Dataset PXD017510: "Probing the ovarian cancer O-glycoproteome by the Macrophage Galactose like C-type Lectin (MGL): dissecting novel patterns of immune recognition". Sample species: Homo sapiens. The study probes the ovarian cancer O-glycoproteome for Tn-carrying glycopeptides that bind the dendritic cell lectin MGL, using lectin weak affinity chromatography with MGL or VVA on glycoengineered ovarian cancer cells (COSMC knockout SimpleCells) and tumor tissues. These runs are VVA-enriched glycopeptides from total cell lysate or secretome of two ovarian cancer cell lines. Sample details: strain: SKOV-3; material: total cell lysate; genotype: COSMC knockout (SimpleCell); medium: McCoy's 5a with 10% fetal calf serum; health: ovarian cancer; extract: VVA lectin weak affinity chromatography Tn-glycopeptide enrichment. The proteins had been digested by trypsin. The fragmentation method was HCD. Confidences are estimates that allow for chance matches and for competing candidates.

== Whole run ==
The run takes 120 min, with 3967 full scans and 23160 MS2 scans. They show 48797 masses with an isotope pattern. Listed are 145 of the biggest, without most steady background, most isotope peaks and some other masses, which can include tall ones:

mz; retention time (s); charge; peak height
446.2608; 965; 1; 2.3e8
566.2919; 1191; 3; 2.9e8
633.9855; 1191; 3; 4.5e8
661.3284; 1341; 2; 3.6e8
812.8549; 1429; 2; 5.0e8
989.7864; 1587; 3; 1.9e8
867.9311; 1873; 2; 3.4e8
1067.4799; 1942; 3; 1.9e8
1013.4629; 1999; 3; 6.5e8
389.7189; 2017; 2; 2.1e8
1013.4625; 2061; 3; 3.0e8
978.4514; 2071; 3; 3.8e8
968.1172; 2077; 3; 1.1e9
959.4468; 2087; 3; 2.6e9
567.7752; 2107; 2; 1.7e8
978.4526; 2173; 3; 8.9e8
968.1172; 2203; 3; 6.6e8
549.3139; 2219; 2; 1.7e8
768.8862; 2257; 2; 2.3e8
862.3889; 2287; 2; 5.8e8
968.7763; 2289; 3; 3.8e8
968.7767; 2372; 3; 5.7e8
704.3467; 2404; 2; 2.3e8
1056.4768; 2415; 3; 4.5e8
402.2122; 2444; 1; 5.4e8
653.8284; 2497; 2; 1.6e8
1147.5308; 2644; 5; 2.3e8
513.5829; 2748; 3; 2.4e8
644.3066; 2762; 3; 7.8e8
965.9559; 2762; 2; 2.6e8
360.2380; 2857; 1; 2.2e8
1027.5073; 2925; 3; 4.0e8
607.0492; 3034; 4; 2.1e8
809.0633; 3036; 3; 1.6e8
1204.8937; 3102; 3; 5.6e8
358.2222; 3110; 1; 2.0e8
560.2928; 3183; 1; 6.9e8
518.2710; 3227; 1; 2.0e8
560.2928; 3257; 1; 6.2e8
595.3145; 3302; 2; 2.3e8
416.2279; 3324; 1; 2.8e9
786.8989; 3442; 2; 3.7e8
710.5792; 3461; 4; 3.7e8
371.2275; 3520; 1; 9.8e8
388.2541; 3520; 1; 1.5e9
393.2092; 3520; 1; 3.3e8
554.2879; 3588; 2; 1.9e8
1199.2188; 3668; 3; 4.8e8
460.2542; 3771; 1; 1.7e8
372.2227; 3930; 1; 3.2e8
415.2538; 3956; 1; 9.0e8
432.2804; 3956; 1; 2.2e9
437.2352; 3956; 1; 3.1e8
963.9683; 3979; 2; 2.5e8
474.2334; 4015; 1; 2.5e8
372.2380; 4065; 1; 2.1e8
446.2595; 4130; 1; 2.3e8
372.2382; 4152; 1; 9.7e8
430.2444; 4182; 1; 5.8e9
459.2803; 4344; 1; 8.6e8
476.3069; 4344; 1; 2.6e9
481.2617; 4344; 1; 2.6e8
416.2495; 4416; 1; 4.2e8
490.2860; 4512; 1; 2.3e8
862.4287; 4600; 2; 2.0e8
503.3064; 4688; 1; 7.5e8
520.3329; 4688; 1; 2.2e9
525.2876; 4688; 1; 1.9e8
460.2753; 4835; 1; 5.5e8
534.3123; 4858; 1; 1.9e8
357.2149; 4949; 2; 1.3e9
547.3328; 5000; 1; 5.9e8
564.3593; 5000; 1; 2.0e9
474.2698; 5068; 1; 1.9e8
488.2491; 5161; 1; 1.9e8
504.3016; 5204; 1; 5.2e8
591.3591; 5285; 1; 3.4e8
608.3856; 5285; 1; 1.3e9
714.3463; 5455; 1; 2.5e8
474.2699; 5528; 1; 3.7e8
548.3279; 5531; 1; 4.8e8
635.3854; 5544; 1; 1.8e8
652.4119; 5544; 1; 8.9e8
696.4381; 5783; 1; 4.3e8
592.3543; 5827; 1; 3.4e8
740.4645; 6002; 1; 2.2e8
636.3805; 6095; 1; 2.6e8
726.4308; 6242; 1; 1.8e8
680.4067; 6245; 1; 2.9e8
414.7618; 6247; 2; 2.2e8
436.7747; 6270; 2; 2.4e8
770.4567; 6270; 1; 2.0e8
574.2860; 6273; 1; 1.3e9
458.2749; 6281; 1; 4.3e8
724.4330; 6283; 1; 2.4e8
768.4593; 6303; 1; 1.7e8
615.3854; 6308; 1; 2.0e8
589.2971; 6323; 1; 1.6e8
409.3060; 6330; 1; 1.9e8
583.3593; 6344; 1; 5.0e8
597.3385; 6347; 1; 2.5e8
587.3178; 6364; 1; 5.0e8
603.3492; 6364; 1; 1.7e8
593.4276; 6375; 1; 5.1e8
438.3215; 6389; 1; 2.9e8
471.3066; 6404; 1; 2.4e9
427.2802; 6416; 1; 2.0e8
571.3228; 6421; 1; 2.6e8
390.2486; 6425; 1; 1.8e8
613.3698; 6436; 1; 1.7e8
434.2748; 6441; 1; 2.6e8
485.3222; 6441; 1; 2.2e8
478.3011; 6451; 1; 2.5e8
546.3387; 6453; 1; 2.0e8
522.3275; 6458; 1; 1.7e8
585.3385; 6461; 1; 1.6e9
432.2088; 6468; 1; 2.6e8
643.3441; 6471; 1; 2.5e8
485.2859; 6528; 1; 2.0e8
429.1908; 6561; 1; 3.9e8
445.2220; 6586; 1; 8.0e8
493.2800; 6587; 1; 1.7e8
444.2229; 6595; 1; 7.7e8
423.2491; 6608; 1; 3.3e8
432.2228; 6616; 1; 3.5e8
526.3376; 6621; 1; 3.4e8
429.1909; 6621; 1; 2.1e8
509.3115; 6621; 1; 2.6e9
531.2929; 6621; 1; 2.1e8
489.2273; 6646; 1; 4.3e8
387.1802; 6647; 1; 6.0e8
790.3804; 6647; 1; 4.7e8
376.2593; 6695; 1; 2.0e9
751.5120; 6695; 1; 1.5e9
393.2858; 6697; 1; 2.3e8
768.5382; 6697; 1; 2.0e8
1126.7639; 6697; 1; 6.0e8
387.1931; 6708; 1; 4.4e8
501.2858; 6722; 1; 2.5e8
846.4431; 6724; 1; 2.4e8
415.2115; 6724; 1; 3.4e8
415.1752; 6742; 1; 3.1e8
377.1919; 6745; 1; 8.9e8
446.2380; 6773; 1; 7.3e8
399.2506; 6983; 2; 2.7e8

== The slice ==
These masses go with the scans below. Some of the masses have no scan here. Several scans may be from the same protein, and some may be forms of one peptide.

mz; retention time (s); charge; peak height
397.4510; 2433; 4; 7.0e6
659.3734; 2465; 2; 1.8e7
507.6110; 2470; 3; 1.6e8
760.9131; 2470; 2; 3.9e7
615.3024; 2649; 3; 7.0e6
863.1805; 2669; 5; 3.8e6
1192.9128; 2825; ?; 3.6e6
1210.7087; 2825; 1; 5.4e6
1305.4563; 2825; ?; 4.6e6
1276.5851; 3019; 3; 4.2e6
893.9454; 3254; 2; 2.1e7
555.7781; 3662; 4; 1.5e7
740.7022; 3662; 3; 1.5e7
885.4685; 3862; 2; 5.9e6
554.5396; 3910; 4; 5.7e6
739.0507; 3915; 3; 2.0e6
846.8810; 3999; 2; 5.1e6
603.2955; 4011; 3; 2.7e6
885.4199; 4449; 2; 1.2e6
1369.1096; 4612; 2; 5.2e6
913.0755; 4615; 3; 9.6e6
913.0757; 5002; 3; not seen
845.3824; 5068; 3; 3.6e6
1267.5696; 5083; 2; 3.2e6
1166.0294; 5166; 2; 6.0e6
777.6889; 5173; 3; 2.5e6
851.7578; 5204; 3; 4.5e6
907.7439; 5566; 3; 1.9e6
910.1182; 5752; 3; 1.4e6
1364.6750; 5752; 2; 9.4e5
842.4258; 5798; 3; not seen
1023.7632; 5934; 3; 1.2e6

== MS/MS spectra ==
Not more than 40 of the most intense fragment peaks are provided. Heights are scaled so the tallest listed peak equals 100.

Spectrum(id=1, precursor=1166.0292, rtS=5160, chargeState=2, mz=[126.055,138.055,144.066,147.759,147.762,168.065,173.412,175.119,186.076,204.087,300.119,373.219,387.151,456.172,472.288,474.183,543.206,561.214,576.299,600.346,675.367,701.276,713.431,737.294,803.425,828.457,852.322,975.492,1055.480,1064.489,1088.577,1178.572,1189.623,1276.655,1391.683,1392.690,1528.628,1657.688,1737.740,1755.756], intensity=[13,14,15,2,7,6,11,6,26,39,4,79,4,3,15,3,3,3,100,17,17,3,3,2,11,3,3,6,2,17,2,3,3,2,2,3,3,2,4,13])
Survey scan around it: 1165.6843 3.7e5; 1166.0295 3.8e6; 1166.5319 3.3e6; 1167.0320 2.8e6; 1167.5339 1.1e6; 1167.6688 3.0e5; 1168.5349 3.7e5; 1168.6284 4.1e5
Identified fragments: no assignments
Rank 1: unassigned

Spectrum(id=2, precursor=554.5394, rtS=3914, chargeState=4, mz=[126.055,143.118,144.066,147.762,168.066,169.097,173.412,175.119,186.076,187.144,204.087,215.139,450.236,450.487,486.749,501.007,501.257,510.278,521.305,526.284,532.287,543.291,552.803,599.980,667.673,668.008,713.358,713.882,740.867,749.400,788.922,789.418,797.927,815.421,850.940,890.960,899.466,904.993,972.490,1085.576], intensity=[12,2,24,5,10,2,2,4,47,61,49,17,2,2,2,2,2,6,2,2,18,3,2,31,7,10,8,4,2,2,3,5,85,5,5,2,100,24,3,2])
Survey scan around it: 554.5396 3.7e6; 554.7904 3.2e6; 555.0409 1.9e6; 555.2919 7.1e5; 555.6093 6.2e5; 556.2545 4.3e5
Identified fragments: 175.119 is y1 +R | 713.358 is y4 +PT(hexnac)H | 815.421 is y13++ | 850.940 is y14++ +A | 899.466 is y15++ +P | 599.980 is y15+++ | 450.236 is y15++++ | 890.960 is y15-NH3++ | 450.487 is y15++++ isotope
Rank 1: T(hexnac)LPATSRPSAGFLPT(hexnac)HR (15%) or T(hexnac)LPAT(hexnac)SRPSAGFLPTHR (10%) or T(hexnac)LPATSRPS(hexnac)AGFLPTHR (5%) or T(hexnac)LPATS(hexnac)RPSAGFLPTHR (5%) or something unlisted (65%)
Same sequence; the site is what is uncertain.

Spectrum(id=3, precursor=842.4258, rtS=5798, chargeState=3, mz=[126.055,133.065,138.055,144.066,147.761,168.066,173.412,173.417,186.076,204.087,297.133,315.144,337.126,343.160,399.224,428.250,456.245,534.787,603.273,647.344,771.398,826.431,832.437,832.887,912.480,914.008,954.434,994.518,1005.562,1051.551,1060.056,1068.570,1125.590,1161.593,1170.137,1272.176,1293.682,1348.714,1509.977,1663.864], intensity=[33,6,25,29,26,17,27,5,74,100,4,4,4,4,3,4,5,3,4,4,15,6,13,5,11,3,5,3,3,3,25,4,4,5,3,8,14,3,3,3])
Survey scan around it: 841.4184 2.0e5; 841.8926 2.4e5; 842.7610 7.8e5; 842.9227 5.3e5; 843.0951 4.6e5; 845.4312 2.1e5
Identified fragments: no assignments
Rank 1: not identified

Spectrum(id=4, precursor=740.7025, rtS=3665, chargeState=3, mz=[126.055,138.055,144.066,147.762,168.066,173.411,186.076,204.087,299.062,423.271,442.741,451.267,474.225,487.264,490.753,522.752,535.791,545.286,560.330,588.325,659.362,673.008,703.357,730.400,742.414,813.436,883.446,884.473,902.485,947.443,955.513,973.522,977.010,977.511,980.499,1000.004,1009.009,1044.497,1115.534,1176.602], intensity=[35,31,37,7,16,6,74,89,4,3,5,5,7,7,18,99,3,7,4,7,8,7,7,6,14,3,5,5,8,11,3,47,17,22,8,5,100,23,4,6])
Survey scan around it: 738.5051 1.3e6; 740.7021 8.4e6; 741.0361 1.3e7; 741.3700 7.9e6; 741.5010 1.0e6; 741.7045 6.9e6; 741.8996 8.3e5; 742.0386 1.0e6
Identified fragments: 545.286 is y4 | 703.357 is y6 +GT | 947.443 is y8 +PM(ox) | 474.225 is y8++ | 1044.497 is y9 +P | 522.752 is y9++ | 1115.534 is y10 +A | 451.267 is b4 | 588.325 is b5 +H | 659.362 is b6 +A | 730.400 is b7 +A | 902.485 is b9 +TA | 973.522 is b10 +A | 487.264 is b10++ | 535.791 is b11++ +P | 883.446 is y8-CH4SO | 980.499 is y9-CH4SO | 490.753 is y9-CH4SO++ | 813.436 is b8-H2O | 884.473 is b9-H2O | 442.741 is b9-H2O++ | 955.513 is b10-H2O | 423.271 is a4 | 560.330 is a5 | 138.055 is oxonium HexNAc fragment | 144.066 is oxonium HexNAc fragment | 168.066 is oxonium HexNAc-2H2O | 186.076 is oxonium HexNAc-H2O | 204.087 is oxonium HexNAc | 673.008 is Y0+++ | 1009.009 is Y0++
Rank 1: LSLHHAATAAPPM(ox)GTPLC(cam)R and O-linked sugar of composition HexNAc1 (+203.079 Da), position not fixed by the fragments (90%)

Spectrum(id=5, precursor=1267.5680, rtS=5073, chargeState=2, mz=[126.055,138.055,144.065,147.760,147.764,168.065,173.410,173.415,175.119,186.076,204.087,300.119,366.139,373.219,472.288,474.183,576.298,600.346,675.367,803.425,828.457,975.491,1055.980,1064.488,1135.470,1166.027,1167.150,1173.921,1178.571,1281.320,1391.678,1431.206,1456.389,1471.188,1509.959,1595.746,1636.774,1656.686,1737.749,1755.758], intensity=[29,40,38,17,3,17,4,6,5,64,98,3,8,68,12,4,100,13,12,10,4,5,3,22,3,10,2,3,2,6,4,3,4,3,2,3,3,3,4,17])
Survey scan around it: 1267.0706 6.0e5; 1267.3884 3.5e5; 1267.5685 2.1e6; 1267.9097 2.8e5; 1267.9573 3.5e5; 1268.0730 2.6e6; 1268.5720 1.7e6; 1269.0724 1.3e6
Identified fragments: 175.119 is y1 +R | 373.219 is y3 +PT | 472.288 is y4 +V | 600.346 is y5 +Q | 828.457 is y7 +DI | 975.491 is y8 +M(ox) | 1391.678 is y12 | 300.119 is b3-H2O | 474.183 is b5-H2O
Rank 1: DTTSSS(hexnac)S(hexnac)ADSTIM(ox)DIQVPTR (15%) or DTTS(hexnac)S(hexnac)SSADSTIM(ox)DIQVPTR (10%) or something unlisted (75%)
Same sequence; the site is what is uncertain.

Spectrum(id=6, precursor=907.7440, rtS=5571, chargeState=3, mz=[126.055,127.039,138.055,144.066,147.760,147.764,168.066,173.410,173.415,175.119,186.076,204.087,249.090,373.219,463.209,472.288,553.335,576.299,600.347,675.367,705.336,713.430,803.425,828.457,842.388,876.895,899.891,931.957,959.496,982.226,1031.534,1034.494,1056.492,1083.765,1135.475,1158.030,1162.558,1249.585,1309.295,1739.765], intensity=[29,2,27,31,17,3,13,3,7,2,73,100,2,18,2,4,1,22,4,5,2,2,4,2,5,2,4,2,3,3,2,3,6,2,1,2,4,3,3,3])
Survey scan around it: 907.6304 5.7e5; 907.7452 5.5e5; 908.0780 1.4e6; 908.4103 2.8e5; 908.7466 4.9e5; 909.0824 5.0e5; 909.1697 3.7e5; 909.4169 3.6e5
Identified fragments: no assignments
Rank 1: unknown

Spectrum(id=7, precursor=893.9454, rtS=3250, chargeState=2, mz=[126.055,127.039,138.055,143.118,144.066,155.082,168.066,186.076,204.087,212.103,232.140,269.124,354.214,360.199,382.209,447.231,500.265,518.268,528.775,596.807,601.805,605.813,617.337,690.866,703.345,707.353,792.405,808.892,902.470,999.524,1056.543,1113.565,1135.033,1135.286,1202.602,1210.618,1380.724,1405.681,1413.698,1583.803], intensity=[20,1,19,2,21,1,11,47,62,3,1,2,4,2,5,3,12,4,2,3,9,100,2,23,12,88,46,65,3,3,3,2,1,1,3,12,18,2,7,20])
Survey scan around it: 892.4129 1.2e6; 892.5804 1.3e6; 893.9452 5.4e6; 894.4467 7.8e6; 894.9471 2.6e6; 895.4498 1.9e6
Identified fragments: 232.140 is y2 +GR | 360.199 is y4 +GA | 447.231 is y5 +S | 518.268 is y6 +A | 617.337 is y7 +V | 902.470 is y10 +PST | 999.524 is y11 +P | 500.265 is y11++ | 1056.543 is y12 +G | 528.775 is y12++ | 1113.565 is y13 +G | 1210.618 is y14 +P | 605.813 is y14++ | 382.209 is b5 | 596.807 is y14-H2O++ | 143.118 is a2 | 354.214 is a5 | 138.055 is oxonium HexNAc fragment | 144.066 is oxonium HexNAc fragment | 168.066 is oxonium HexNAc-2H2O | 186.076 is oxonium HexNAc-H2O | 204.087 is oxonium HexNAc | 690.866 is Y0++ | 792.405 is Y1++ | 1380.724 is Y0 | 1583.803 is Y1 | 155.082 is int PG | 212.103 is int PGG
Rank 1: GLPGGPPSTVASGAGR, carrying O-linked sugar of composition HexNAc2 (+406.159 Da) at an undetermined site (90%)

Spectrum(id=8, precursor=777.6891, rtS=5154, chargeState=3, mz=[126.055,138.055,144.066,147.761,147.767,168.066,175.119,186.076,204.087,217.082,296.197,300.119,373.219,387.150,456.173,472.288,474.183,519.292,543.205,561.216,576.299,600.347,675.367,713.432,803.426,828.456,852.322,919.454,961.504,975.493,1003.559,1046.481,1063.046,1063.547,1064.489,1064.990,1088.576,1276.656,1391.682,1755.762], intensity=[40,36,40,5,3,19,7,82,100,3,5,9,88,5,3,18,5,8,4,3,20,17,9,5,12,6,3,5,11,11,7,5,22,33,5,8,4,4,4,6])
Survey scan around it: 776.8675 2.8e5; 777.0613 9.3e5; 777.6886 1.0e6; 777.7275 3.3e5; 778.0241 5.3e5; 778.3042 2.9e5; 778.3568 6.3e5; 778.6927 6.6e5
Identified fragments: 175.119 is y1 +R | 373.219 is y3 +PT | 472.288 is y4 +V | 600.347 is y5 +Q | 713.432 is y6 +I | 828.456 is y7 +D | 975.493 is y8 +M(ox) | 1088.576 is y9 +I | 1276.656 is y11 +ST | 1391.682 is y12 +D | 217.082 is b2 +DT | 852.322 is b9 | 1755.762 is b17 | 300.119 is b3-H2O | 387.150 is b4-H2O | 474.183 is b5-H2O | 561.216 is b6-H2O | 138.055 is oxonium HexNAc fragment | 144.066 is oxonium HexNAc fragment | 168.066 is oxonium HexNAc-2H2O | 186.076 is oxonium HexNAc-H2O | 204.087 is oxonium HexNAc | 1064.489 is Y0++ | 1064.990 is Y0++ isotope
Rank 1: DTTSSSSADSTIM(ox)DIQVPTR with O-linked sugar of composition HexNAc1 (+203.079 Da) (unlocalised) (90%)

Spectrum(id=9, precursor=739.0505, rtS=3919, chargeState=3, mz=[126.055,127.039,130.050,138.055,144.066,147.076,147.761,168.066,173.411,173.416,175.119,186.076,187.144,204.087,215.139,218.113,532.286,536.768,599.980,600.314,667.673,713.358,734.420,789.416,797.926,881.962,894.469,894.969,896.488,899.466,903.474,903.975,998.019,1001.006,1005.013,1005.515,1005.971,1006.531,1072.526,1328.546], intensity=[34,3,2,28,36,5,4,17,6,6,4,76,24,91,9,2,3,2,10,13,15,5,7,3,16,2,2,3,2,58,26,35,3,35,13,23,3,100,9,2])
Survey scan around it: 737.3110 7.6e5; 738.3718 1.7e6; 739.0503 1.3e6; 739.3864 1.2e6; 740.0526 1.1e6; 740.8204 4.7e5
Identified fragments: 175.119 is y1 +R | 713.358 is y4 +PT(hexnac)H | 1001.006 is y15++ | 667.673 is y15+++ | 215.139 is b2 +TL | 187.144 is a2
Rank 1: TLPAT(hexnac)SRPSAGFLPT(hexnac)HR (15%) or TLPATSRPS(hexnac)AGFLPT(hexnac)HR (10%) or TLPATS(hexnac)RPSAGFLPT(hexnac)HR (10%) or something unlisted (65%)
Same sequence; the site is what is uncertain.

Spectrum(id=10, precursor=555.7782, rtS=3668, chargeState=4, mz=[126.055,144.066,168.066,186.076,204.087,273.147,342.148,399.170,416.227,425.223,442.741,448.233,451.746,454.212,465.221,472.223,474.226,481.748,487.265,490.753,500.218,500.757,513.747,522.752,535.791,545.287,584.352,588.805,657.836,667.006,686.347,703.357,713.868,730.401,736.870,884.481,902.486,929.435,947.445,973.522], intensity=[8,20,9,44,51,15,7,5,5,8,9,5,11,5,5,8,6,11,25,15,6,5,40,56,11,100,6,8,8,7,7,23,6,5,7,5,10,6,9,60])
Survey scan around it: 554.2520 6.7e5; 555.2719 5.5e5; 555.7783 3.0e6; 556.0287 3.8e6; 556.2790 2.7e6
Identified fragments: no assignments
Rank 1: unidentified

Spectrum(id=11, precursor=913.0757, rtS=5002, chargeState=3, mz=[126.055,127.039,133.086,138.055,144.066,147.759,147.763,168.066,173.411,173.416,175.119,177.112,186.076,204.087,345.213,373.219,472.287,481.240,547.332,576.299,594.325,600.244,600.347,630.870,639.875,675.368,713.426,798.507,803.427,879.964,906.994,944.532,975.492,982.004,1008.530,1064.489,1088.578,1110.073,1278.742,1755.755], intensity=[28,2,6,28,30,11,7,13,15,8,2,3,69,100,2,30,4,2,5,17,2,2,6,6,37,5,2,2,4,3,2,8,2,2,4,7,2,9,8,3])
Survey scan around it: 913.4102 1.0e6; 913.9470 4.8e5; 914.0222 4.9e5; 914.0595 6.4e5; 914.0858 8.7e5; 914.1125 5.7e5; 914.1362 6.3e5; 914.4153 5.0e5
Identified fragments: no assignments
Rank 1: no peptide assigned

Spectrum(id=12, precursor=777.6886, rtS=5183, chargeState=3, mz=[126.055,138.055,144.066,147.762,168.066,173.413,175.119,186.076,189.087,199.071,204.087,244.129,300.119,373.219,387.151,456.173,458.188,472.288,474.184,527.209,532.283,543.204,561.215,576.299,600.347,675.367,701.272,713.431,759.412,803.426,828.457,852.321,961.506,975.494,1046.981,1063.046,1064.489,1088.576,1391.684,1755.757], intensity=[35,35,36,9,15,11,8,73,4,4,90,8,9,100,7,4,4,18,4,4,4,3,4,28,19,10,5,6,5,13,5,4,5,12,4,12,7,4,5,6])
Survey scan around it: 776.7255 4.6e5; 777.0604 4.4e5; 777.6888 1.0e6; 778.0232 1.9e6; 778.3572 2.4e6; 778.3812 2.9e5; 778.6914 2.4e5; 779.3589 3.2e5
Identified fragments: 175.119 is y1 +R | 373.219 is y3 +PT | 472.288 is y4 +V | 600.347 is y5 +Q | 713.431 is y6 +I | 828.457 is y7 +D | 975.494 is y8 +M(ox) | 1088.576 is y9 +I | 1391.684 is y12 +DST | 852.321 is b9 | 1755.757 is b17 | 199.071 is b2-H2O | 300.119 is b3-H2O | 387.151 is b4-H2O | 474.184 is b5-H2O | 561.215 is b6-H2O | 189.087 is a2 | 138.055 is oxonium HexNAc fragment | 144.066 is oxonium HexNAc fragment | 168.066 is oxonium HexNAc-2H2O | 186.076 is oxonium HexNAc-H2O | 204.087 is oxonium HexNAc | 1064.489 is Y0++
Rank 1: DTTSSSSADSTIM(ox)DIQVPTR with O-linked sugar of composition HexNAc1 (+203.079 Da); the site is not settled (90%)

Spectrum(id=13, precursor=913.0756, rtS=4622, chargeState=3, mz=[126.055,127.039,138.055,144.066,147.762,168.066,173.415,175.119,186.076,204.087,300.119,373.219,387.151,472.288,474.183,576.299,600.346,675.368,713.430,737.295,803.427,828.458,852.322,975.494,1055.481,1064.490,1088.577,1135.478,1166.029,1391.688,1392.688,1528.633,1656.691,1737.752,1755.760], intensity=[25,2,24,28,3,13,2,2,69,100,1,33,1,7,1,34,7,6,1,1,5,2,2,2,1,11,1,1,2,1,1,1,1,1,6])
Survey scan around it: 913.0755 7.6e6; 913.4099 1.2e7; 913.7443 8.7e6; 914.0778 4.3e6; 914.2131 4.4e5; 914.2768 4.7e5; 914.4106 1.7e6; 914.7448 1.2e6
Identified fragments: 175.119 is y1 +R | 373.219 is y3 +PT | 472.288 is y4 +V | 600.346 is y5 +Q | 713.430 is y6 +I | 828.458 is y7 +D | 975.494 is y8 +M(ox) | 1088.577 is y9 +I | 1391.688 is y12 +DST | 737.295 is b8 | 852.322 is b9 +D | 1528.633 is b15 | 1656.691 is b16 +Q | 1755.760 is b17 +V | 300.119 is b3-H2O | 387.151 is b4-H2O | 474.183 is b5-H2O | 1135.478 is b12-H2O | 1737.752 is b17-H2O | 138.055 is oxonium HexNAc fragment | 144.066 is oxonium HexNAc fragment | 168.066 is oxonium HexNAc-2H2O | 186.076 is oxonium HexNAc-H2O | 204.087 is oxonium HexNAc | 1064.490 is Y0++ | 1166.029 is Y1++ | 1392.688 is y12 isotope
Rank 1: DTTSSSSADSTIM(ox)DIQVPTR, carrying O-linked sugar of composition HexNAc3 (+609.238 Da) at an undetermined site (90%)

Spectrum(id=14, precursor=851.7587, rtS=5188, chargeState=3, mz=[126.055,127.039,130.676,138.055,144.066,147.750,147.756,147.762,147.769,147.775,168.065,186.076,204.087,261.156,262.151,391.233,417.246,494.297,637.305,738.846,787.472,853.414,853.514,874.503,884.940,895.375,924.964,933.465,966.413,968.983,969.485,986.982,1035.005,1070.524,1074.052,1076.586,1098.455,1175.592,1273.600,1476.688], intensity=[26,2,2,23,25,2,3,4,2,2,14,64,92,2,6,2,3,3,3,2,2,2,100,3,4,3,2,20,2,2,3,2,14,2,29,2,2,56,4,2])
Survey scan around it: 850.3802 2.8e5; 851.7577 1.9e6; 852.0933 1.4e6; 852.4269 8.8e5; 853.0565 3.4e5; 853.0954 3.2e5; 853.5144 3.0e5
Identified fragments: no assignments
Rank 1: no reliable match

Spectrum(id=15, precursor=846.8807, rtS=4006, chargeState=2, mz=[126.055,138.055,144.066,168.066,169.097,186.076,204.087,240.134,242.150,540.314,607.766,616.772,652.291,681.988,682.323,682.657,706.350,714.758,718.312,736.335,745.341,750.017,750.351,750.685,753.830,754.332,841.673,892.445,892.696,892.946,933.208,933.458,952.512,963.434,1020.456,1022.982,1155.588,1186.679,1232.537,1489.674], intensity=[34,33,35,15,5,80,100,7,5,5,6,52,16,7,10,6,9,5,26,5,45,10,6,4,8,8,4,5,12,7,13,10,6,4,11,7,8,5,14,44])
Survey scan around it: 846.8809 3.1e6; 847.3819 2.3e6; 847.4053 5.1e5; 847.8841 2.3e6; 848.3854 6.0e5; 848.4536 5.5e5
Identified fragments: no assignments
Rank 1: unidentified

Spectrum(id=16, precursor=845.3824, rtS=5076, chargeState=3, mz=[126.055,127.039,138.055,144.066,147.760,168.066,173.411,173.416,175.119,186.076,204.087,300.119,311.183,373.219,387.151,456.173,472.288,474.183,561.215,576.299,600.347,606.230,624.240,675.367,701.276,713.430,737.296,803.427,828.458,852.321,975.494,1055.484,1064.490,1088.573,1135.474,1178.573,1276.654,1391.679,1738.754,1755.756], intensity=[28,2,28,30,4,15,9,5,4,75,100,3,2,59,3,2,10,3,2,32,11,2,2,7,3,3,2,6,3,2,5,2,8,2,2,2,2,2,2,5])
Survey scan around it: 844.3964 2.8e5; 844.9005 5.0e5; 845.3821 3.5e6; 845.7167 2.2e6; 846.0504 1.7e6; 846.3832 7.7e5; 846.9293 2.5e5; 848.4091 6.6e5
Identified fragments: 175.119 is y1 +R | 373.219 is y3 +PT | 472.288 is y4 +V | 600.347 is y5 +Q | 713.430 is y6 +I | 828.458 is y7 +D | 975.494 is y8 +M(ox) | 1088.573 is y9 +I | 1276.654 is y11 +ST | 1391.679 is y12 +D | 737.296 is b8 | 852.321 is b9 +D | 1755.756 is b17 | 300.119 is b3-H2O | 387.151 is b4-H2O | 474.183 is b5-H2O | 561.215 is b6-H2O | 1135.474 is b12-H2O | 138.055 is oxonium HexNAc fragment | 144.066 is oxonium HexNAc fragment | 168.066 is oxonium HexNAc-2H2O | 186.076 is oxonium HexNAc-H2O | 204.087 is oxonium HexNAc | 1064.490 is Y0++
Rank 1: DTTSSSSADSTIM(ox)DIQVPTR, carrying O-linked sugar of composition HexNAc2 (+406.159 Da) at an undetermined site (90%)

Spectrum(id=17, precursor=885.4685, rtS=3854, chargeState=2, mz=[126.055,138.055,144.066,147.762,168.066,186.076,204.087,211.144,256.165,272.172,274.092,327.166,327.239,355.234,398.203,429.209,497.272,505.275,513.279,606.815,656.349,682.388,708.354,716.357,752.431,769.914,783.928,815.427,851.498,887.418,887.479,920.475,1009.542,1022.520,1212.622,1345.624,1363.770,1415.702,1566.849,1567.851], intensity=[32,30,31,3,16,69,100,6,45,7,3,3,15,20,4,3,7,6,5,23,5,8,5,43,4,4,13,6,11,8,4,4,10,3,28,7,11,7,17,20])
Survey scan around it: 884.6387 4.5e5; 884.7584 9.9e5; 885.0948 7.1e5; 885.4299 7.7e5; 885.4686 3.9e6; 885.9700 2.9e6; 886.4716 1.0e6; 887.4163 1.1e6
Identified fragments: no assignments
Rank 1: no confident match

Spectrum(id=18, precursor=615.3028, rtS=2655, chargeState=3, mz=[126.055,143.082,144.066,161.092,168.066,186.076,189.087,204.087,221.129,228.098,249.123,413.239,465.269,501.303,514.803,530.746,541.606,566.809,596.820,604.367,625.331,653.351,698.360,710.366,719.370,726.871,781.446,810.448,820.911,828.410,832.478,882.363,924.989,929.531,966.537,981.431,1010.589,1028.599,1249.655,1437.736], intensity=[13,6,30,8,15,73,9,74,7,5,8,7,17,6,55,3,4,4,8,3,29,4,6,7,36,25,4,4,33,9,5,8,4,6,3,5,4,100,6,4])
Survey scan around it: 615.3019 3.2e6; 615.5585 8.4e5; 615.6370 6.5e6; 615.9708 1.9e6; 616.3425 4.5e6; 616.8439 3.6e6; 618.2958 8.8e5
Identified fragments: 501.303 is y5 | 810.448 is y8 +THA | 966.537 is y10 +GV | 596.820 is y12++ +PE | 1249.655 is y13 +G | 625.331 is y13++
Rank 1: S(hexnac)T(hexnac)GPEGVTHAPSLGK (40%) or something unlisted (60%)

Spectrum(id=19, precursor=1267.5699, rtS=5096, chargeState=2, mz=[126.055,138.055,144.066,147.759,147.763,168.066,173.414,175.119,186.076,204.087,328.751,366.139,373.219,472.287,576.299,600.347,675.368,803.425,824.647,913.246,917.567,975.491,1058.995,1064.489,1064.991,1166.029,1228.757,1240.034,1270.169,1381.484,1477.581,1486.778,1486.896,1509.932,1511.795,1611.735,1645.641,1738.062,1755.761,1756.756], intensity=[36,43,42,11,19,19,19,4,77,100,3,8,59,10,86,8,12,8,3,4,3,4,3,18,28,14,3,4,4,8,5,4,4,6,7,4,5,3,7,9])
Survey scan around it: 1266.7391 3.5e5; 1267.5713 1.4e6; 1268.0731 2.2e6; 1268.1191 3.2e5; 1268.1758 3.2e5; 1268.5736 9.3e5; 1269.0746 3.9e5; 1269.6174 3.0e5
Identified fragments: no assignments
Rank 1: unidentified

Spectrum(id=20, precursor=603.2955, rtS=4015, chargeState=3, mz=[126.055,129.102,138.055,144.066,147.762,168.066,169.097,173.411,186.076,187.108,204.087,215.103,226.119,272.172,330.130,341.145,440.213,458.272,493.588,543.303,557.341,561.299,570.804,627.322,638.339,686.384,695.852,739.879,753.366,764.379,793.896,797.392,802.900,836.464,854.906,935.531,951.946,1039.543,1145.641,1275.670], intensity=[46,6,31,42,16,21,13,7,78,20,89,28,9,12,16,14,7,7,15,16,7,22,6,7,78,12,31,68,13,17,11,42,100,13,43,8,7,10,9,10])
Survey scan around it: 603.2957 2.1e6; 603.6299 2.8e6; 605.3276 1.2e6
Identified fragments: 561.299 is y5 | 836.464 is y7 +FK | 935.531 is y8 +V | 1275.670 is y11 +PQD | 638.339 is y11++ | 695.852 is y12++ +D | 753.366 is y13++ +D | 215.103 is b2 +VD | 330.130 is b3 +D | 187.108 is a2 | 138.055 is oxonium HexNAc fragment | 144.066 is oxonium HexNAc fragment | 168.066 is oxonium HexNAc-2H2O | 186.076 is oxonium HexNAc-H2O | 204.087 is oxonium HexNAc | 802.900 is Y0++ | 226.119 is int PQ | 341.145 is int DPQ | 440.213 is int PQDV
Rank 1: VDDPQDVFKPTTSR with O-linked sugar of composition HexNAc1 (+203.079 Da); the site is not settled (90%)

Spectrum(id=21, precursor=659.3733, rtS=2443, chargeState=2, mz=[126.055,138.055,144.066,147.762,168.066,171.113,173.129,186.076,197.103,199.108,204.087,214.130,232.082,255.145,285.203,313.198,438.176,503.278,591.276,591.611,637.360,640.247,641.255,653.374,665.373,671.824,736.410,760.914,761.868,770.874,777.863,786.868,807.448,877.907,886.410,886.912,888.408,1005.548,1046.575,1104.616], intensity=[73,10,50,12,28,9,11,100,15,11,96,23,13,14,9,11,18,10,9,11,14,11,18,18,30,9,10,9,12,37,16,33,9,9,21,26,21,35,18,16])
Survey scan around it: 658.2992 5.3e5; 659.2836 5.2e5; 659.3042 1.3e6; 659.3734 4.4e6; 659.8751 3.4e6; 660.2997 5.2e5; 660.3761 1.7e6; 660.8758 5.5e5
Identified fragments: 665.373 is y6 | 736.410 is y7 +A | 807.448 is y8 +A | 1005.548 is y10 +PT | 503.278 is y10++ | 1104.616 is y11 +V | 214.130 is b2 +GR | 313.198 is b3 +V | 653.374 is b7 | 1046.575 is b11 | 255.145 is y2-NH3 | 197.103 is b2-NH3 | 285.203 is a3
Rank 1: GRVPTAAPPAQPR (99%)

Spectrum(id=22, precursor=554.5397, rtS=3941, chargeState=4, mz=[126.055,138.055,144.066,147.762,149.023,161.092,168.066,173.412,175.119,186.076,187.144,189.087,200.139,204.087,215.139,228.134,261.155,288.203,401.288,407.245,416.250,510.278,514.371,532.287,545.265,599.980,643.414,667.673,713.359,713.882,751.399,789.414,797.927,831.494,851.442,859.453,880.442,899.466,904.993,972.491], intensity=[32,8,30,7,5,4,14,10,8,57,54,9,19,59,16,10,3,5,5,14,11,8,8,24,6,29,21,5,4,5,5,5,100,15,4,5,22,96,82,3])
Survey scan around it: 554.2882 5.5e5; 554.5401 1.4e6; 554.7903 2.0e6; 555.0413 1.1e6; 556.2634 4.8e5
Identified fragments: no assignments
Rank 1: no reliable match

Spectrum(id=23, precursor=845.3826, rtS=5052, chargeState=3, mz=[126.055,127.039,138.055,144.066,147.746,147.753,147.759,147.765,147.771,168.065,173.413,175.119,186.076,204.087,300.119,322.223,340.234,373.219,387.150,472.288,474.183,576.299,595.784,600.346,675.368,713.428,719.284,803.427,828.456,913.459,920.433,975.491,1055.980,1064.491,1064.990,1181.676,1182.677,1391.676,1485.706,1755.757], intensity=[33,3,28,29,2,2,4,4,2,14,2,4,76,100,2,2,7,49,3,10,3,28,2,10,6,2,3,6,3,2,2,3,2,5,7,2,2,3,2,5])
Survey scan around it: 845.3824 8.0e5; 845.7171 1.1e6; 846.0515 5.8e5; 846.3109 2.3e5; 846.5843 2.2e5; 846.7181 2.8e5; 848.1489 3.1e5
Identified fragments: 175.119 is y1 +R | 373.219 is y3 +PT | 472.288 is y4 +V | 600.346 is y5 +Q | 713.428 is y6 +I | 828.456 is y7 +D | 975.491 is y8 +M(ox) | 1391.676 is y12 | 1755.757 is b17 | 300.119 is b3-H2O | 387.150 is b4-H2O | 474.183 is b5-H2O | 719.284 is b8-H2O | 138.055 is oxonium HexNAc fragment | 144.066 is oxonium HexNAc fragment | 168.065 is oxonium HexNAc-2H2O | 186.076 is oxonium HexNAc-H2O | 204.087 is oxonium HexNAc | 1064.491 is Y0++ | 1064.990 is Y0++ isotope
Rank 1: DTTSSSSADSTIM(ox)DIQVPTR and O-linked sugar of composition HexNAc2 (+406.159 Da), position not fixed by the fragments (90%)

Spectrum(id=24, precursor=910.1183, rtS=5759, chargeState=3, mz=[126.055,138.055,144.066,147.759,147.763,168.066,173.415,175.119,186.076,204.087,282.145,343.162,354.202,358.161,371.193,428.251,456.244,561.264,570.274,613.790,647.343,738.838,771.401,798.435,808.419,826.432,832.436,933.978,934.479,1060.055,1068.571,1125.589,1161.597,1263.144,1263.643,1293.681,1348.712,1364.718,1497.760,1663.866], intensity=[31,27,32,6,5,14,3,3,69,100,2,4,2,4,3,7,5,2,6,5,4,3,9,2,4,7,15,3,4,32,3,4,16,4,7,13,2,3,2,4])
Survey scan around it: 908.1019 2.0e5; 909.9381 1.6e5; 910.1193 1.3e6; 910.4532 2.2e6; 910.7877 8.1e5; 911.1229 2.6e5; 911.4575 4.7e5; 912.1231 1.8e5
Identified fragments: 175.119 is y1 +R | 561.264 is y4 +QEE | 771.401 is y6 +PI | 1068.571 is y9 +PSL | 1125.589 is y10 +G | 1293.681 is y12 +PA | 647.343 is y12++ | 1364.718 is y13 +A | 1663.866 is y16 +PTT | 832.436 is y16++ | 343.162 is b4 | 456.244 is b5 +L | 826.432 is b9 | 1348.712 is b15 | 808.419 is b9-H2O | 428.251 is a5 | 798.435 is a9 | 138.055 is oxonium HexNAc fragment | 144.066 is oxonium HexNAc fragment | 168.066 is oxonium HexNAc-2H2O | 186.076 is oxonium HexNAc-H2O | 204.087 is oxonium HexNAc | 1060.055 is Y0++ | 1161.597 is Y1++ | 371.193 is int IQE
Rank 1: GLDGLPTTAPAGPSLPIQEER + O-linked sugar of composition HexNAc3 (+609.238 Da) (site open) (90%)

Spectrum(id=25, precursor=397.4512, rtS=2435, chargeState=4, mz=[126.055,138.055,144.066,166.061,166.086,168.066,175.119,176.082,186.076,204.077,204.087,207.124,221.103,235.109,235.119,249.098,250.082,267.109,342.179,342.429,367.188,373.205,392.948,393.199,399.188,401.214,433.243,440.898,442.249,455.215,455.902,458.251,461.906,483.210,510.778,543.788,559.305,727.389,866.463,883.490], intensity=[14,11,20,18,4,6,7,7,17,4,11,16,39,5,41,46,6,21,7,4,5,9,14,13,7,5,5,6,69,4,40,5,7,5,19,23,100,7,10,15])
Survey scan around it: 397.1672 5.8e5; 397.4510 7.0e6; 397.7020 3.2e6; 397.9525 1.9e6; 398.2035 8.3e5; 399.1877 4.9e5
Identified fragments: no assignments
Rank 1: unassigned

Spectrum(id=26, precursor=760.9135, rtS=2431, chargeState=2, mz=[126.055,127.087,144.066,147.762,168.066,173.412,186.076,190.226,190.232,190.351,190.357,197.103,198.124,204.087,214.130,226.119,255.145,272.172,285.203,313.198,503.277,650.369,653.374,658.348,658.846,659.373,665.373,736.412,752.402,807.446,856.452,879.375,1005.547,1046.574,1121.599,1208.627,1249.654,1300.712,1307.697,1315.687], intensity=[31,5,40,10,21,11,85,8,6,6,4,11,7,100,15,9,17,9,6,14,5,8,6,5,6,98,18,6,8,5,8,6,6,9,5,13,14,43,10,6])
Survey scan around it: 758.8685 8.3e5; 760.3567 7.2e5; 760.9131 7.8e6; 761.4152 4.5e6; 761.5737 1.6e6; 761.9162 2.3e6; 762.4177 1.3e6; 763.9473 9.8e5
Compared with scan 21, this peptide measures about 203.08 Da heavier. Shared peaks include that scan's b2, b3, y6, y7 and y8. Moved by the same mass: scan 21's b7 to 856.452, b11 to 1249.654, y10 to 1208.627, y11 to 1307.697.
Identified fragments: 272.172 is y2 +PR | 665.373 is y6 | 736.412 is y7 +A | 807.446 is y8 +A | 1208.627 is y10 +PT(hexnac) | 1307.697 is y11 +V | 214.130 is b2 +GR | 313.198 is b3 +V | 856.452 is b7 | 1121.599 is b10 +PPA | 1249.654 is b11 +Q | 255.145 is y2-NH3 | 197.103 is b2-NH3 | 285.203 is a3 | 752.402 is precursor-NH3++
Rank 1: GRVPT(hexnac)AAPPAQPR (85%) or something unlisted (15%)

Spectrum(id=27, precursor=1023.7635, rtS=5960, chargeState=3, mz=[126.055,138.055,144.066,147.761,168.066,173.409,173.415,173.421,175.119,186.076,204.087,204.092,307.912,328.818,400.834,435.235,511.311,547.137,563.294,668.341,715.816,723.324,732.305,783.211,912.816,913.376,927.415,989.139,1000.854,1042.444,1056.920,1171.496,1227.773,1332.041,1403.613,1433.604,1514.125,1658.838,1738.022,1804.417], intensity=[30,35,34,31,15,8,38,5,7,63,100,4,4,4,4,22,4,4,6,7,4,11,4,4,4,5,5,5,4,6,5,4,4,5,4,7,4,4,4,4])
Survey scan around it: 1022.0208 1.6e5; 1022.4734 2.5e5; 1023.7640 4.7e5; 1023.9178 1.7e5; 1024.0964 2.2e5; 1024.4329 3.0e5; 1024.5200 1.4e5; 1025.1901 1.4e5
Identified fragments: no assignments
Rank 1: unidentified

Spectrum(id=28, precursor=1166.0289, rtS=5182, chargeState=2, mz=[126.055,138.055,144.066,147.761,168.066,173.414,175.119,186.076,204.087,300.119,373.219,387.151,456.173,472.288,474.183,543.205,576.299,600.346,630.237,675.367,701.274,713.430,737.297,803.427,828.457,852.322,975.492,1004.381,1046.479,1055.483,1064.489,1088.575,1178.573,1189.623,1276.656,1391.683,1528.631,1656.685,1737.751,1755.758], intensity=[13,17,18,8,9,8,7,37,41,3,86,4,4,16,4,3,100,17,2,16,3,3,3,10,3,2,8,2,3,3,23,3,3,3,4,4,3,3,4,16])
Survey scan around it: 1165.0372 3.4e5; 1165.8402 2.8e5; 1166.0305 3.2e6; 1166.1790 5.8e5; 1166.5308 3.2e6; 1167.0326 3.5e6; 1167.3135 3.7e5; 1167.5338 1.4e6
Identified fragments: 175.119 is y1 +R | 373.219 is y3 +PT | 472.288 is y4 +V | 600.346 is y5 +Q | 713.430 is y6 +I | 828.457 is y7 +D | 975.492 is y8 +M(ox) | 1088.575 is y9 +I | 1189.623 is y10 +T | 1276.656 is y11 +S | 1391.683 is y12 +D | 737.297 is b8 | 852.322 is b9 +D | 1528.631 is b15 | 1656.685 is b16 +Q | 1755.758 is b17 +V | 300.119 is b3-H2O | 387.151 is b4-H2O | 474.183 is b5-H2O | 1737.751 is b17-H2O | 138.055 is oxonium HexNAc fragment | 144.066 is oxonium HexNAc fragment | 168.066 is oxonium HexNAc-2H2O | 186.076 is oxonium HexNAc-H2O | 204.087 is oxonium HexNAc | 1064.489 is Y0++
Rank 1: DTTSSSSADSTIM(ox)DIQVPTR plus O-linked sugar of composition HexNAc1 (+203.079 Da), site not determined (90%)

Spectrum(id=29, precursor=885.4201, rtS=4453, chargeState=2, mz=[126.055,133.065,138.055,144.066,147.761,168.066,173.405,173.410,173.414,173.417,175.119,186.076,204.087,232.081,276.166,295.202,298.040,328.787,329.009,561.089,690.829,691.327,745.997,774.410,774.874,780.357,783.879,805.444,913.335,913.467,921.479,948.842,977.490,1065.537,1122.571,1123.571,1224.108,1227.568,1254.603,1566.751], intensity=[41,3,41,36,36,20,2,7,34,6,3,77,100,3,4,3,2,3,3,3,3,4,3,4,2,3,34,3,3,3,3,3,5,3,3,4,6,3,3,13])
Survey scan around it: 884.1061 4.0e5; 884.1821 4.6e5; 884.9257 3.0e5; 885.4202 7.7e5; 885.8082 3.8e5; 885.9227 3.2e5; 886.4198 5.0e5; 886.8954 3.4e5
Identified fragments: 175.119 is y1 +R | 276.166 is y2 +T | 774.410 is y7 | 921.479 is y8 +F | 1065.537 is y10 +GS | 690.829 is y15++ | 138.055 is oxonium HexNAc fragment | 144.066 is oxonium HexNAc fragment | 168.066 is oxonium HexNAc-2H2O | 186.076 is oxonium HexNAc-H2O | 204.087 is oxonium HexNAc | 783.879 is Y0++ | 1566.751 is Y0 | 691.327 is y15++ isotope
Rank 1: SVGGSGGGSFGDNLVTR with O-linked sugar of composition HexNAc1 (+203.079 Da) (unlocalised) (90%)

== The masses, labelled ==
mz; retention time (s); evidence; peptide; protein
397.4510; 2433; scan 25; unassigned; -
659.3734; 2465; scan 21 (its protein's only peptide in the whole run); GRVPTAAPPAQPR; MGAT1 (rests on one peptide)
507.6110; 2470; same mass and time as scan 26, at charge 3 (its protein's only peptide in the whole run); GRVPT(hexnac)AAPPAQPR; MGAT1 (rests on one peptide)
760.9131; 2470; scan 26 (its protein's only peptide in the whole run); GRVPT(hexnac)AAPPAQPR; MGAT1 (rests on one peptide)
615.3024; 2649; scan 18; S(hexnac)T(hexnac)GPEGVTHAPSLGK (only a guess); FBLN2, if the peptide is right
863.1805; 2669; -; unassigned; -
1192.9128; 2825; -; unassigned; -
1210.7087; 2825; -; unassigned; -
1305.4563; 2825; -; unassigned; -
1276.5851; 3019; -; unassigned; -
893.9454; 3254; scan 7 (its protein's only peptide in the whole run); GLPGGPPSTVASGAGR, carrying O-linked sugar of composition HexNAc2 (+406.159 Da) at an undetermined site; STIMATE (rests on one peptide)
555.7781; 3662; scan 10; unassigned; -
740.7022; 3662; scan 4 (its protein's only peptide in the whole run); LSLHHAATAAPPM(ox)GTPLC(cam)R with O-linked sugar of composition HexNAc1 (+203.079 Da); the site is not settled; XYLT2 (rests on one peptide)
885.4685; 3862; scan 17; unassigned; -
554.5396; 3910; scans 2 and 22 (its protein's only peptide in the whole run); T(hexnac)LPATSRPSAGFLPT(hexnac)HR (only a guess); LTBP4, if the peptide is right (rests on one peptide)
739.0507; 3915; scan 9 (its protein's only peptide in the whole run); TLPAT(hexnac)SRPSAGFLPT(hexnac)HR (only a guess); LTBP4, if the peptide is right (rests on one peptide)
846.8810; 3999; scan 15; unassigned; -
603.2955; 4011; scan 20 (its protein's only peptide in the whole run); VDDPQDVFKPTTSR, carrying O-linked sugar of composition HexNAc1 (+203.079 Da) at an undetermined site; SUN1 (rests on one peptide)
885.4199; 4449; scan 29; SVGGSGGGSFGDNLVTR + O-linked sugar of composition HexNAc1 (+203.079 Da) (site open); LMNA
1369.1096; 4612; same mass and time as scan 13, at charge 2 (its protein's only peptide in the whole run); DTTSSSSADSTIM(ox)DIQVPTR with O-linked sugar of composition HexNAc3 (+609.238 Da) (unlocalised); FXYD5 (rests on one peptide)
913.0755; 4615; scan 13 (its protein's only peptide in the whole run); DTTSSSSADSTIM(ox)DIQVPTR, carrying O-linked sugar of composition HexNAc3 (+609.238 Da) at an undetermined site; FXYD5 (rests on one peptide)
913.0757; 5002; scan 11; unassigned; -
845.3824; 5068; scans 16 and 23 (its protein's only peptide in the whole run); DTTSSSSADSTIM(ox)DIQVPTR plus O-linked sugar of composition HexNAc2 (+406.159 Da), site not determined; FXYD5 (rests on one peptide)
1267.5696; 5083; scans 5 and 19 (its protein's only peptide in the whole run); DTTSSS(hexnac)S(hexnac)ADSTIM(ox)DIQVPTR (only a guess); FXYD5, if the peptide is right (rests on one peptide)
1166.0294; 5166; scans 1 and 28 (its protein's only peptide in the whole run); DTTSSSSADSTIM(ox)DIQVPTR plus O-linked sugar of composition HexNAc1 (+203.079 Da), site not determined; FXYD5 (rests on one peptide)
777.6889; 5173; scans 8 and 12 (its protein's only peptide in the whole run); DTTSSSSADSTIM(ox)DIQVPTR with O-linked sugar of composition HexNAc1 (+203.079 Da); the site is not settled; FXYD5 (rests on one peptide)
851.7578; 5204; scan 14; unassigned; -
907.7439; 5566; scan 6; unassigned; -
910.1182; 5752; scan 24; GLDGLPTTAPAGPSLPIQEER with O-linked sugar of composition HexNAc3 (+609.238 Da) (unlocalised); FBLN2
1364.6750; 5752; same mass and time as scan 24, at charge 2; GLDGLPTTAPAGPSLPIQEER plus O-linked sugar of composition HexNAc3 (+609.238 Da), site not determined; FBLN2
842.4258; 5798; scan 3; unassigned; -
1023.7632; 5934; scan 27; unassigned; -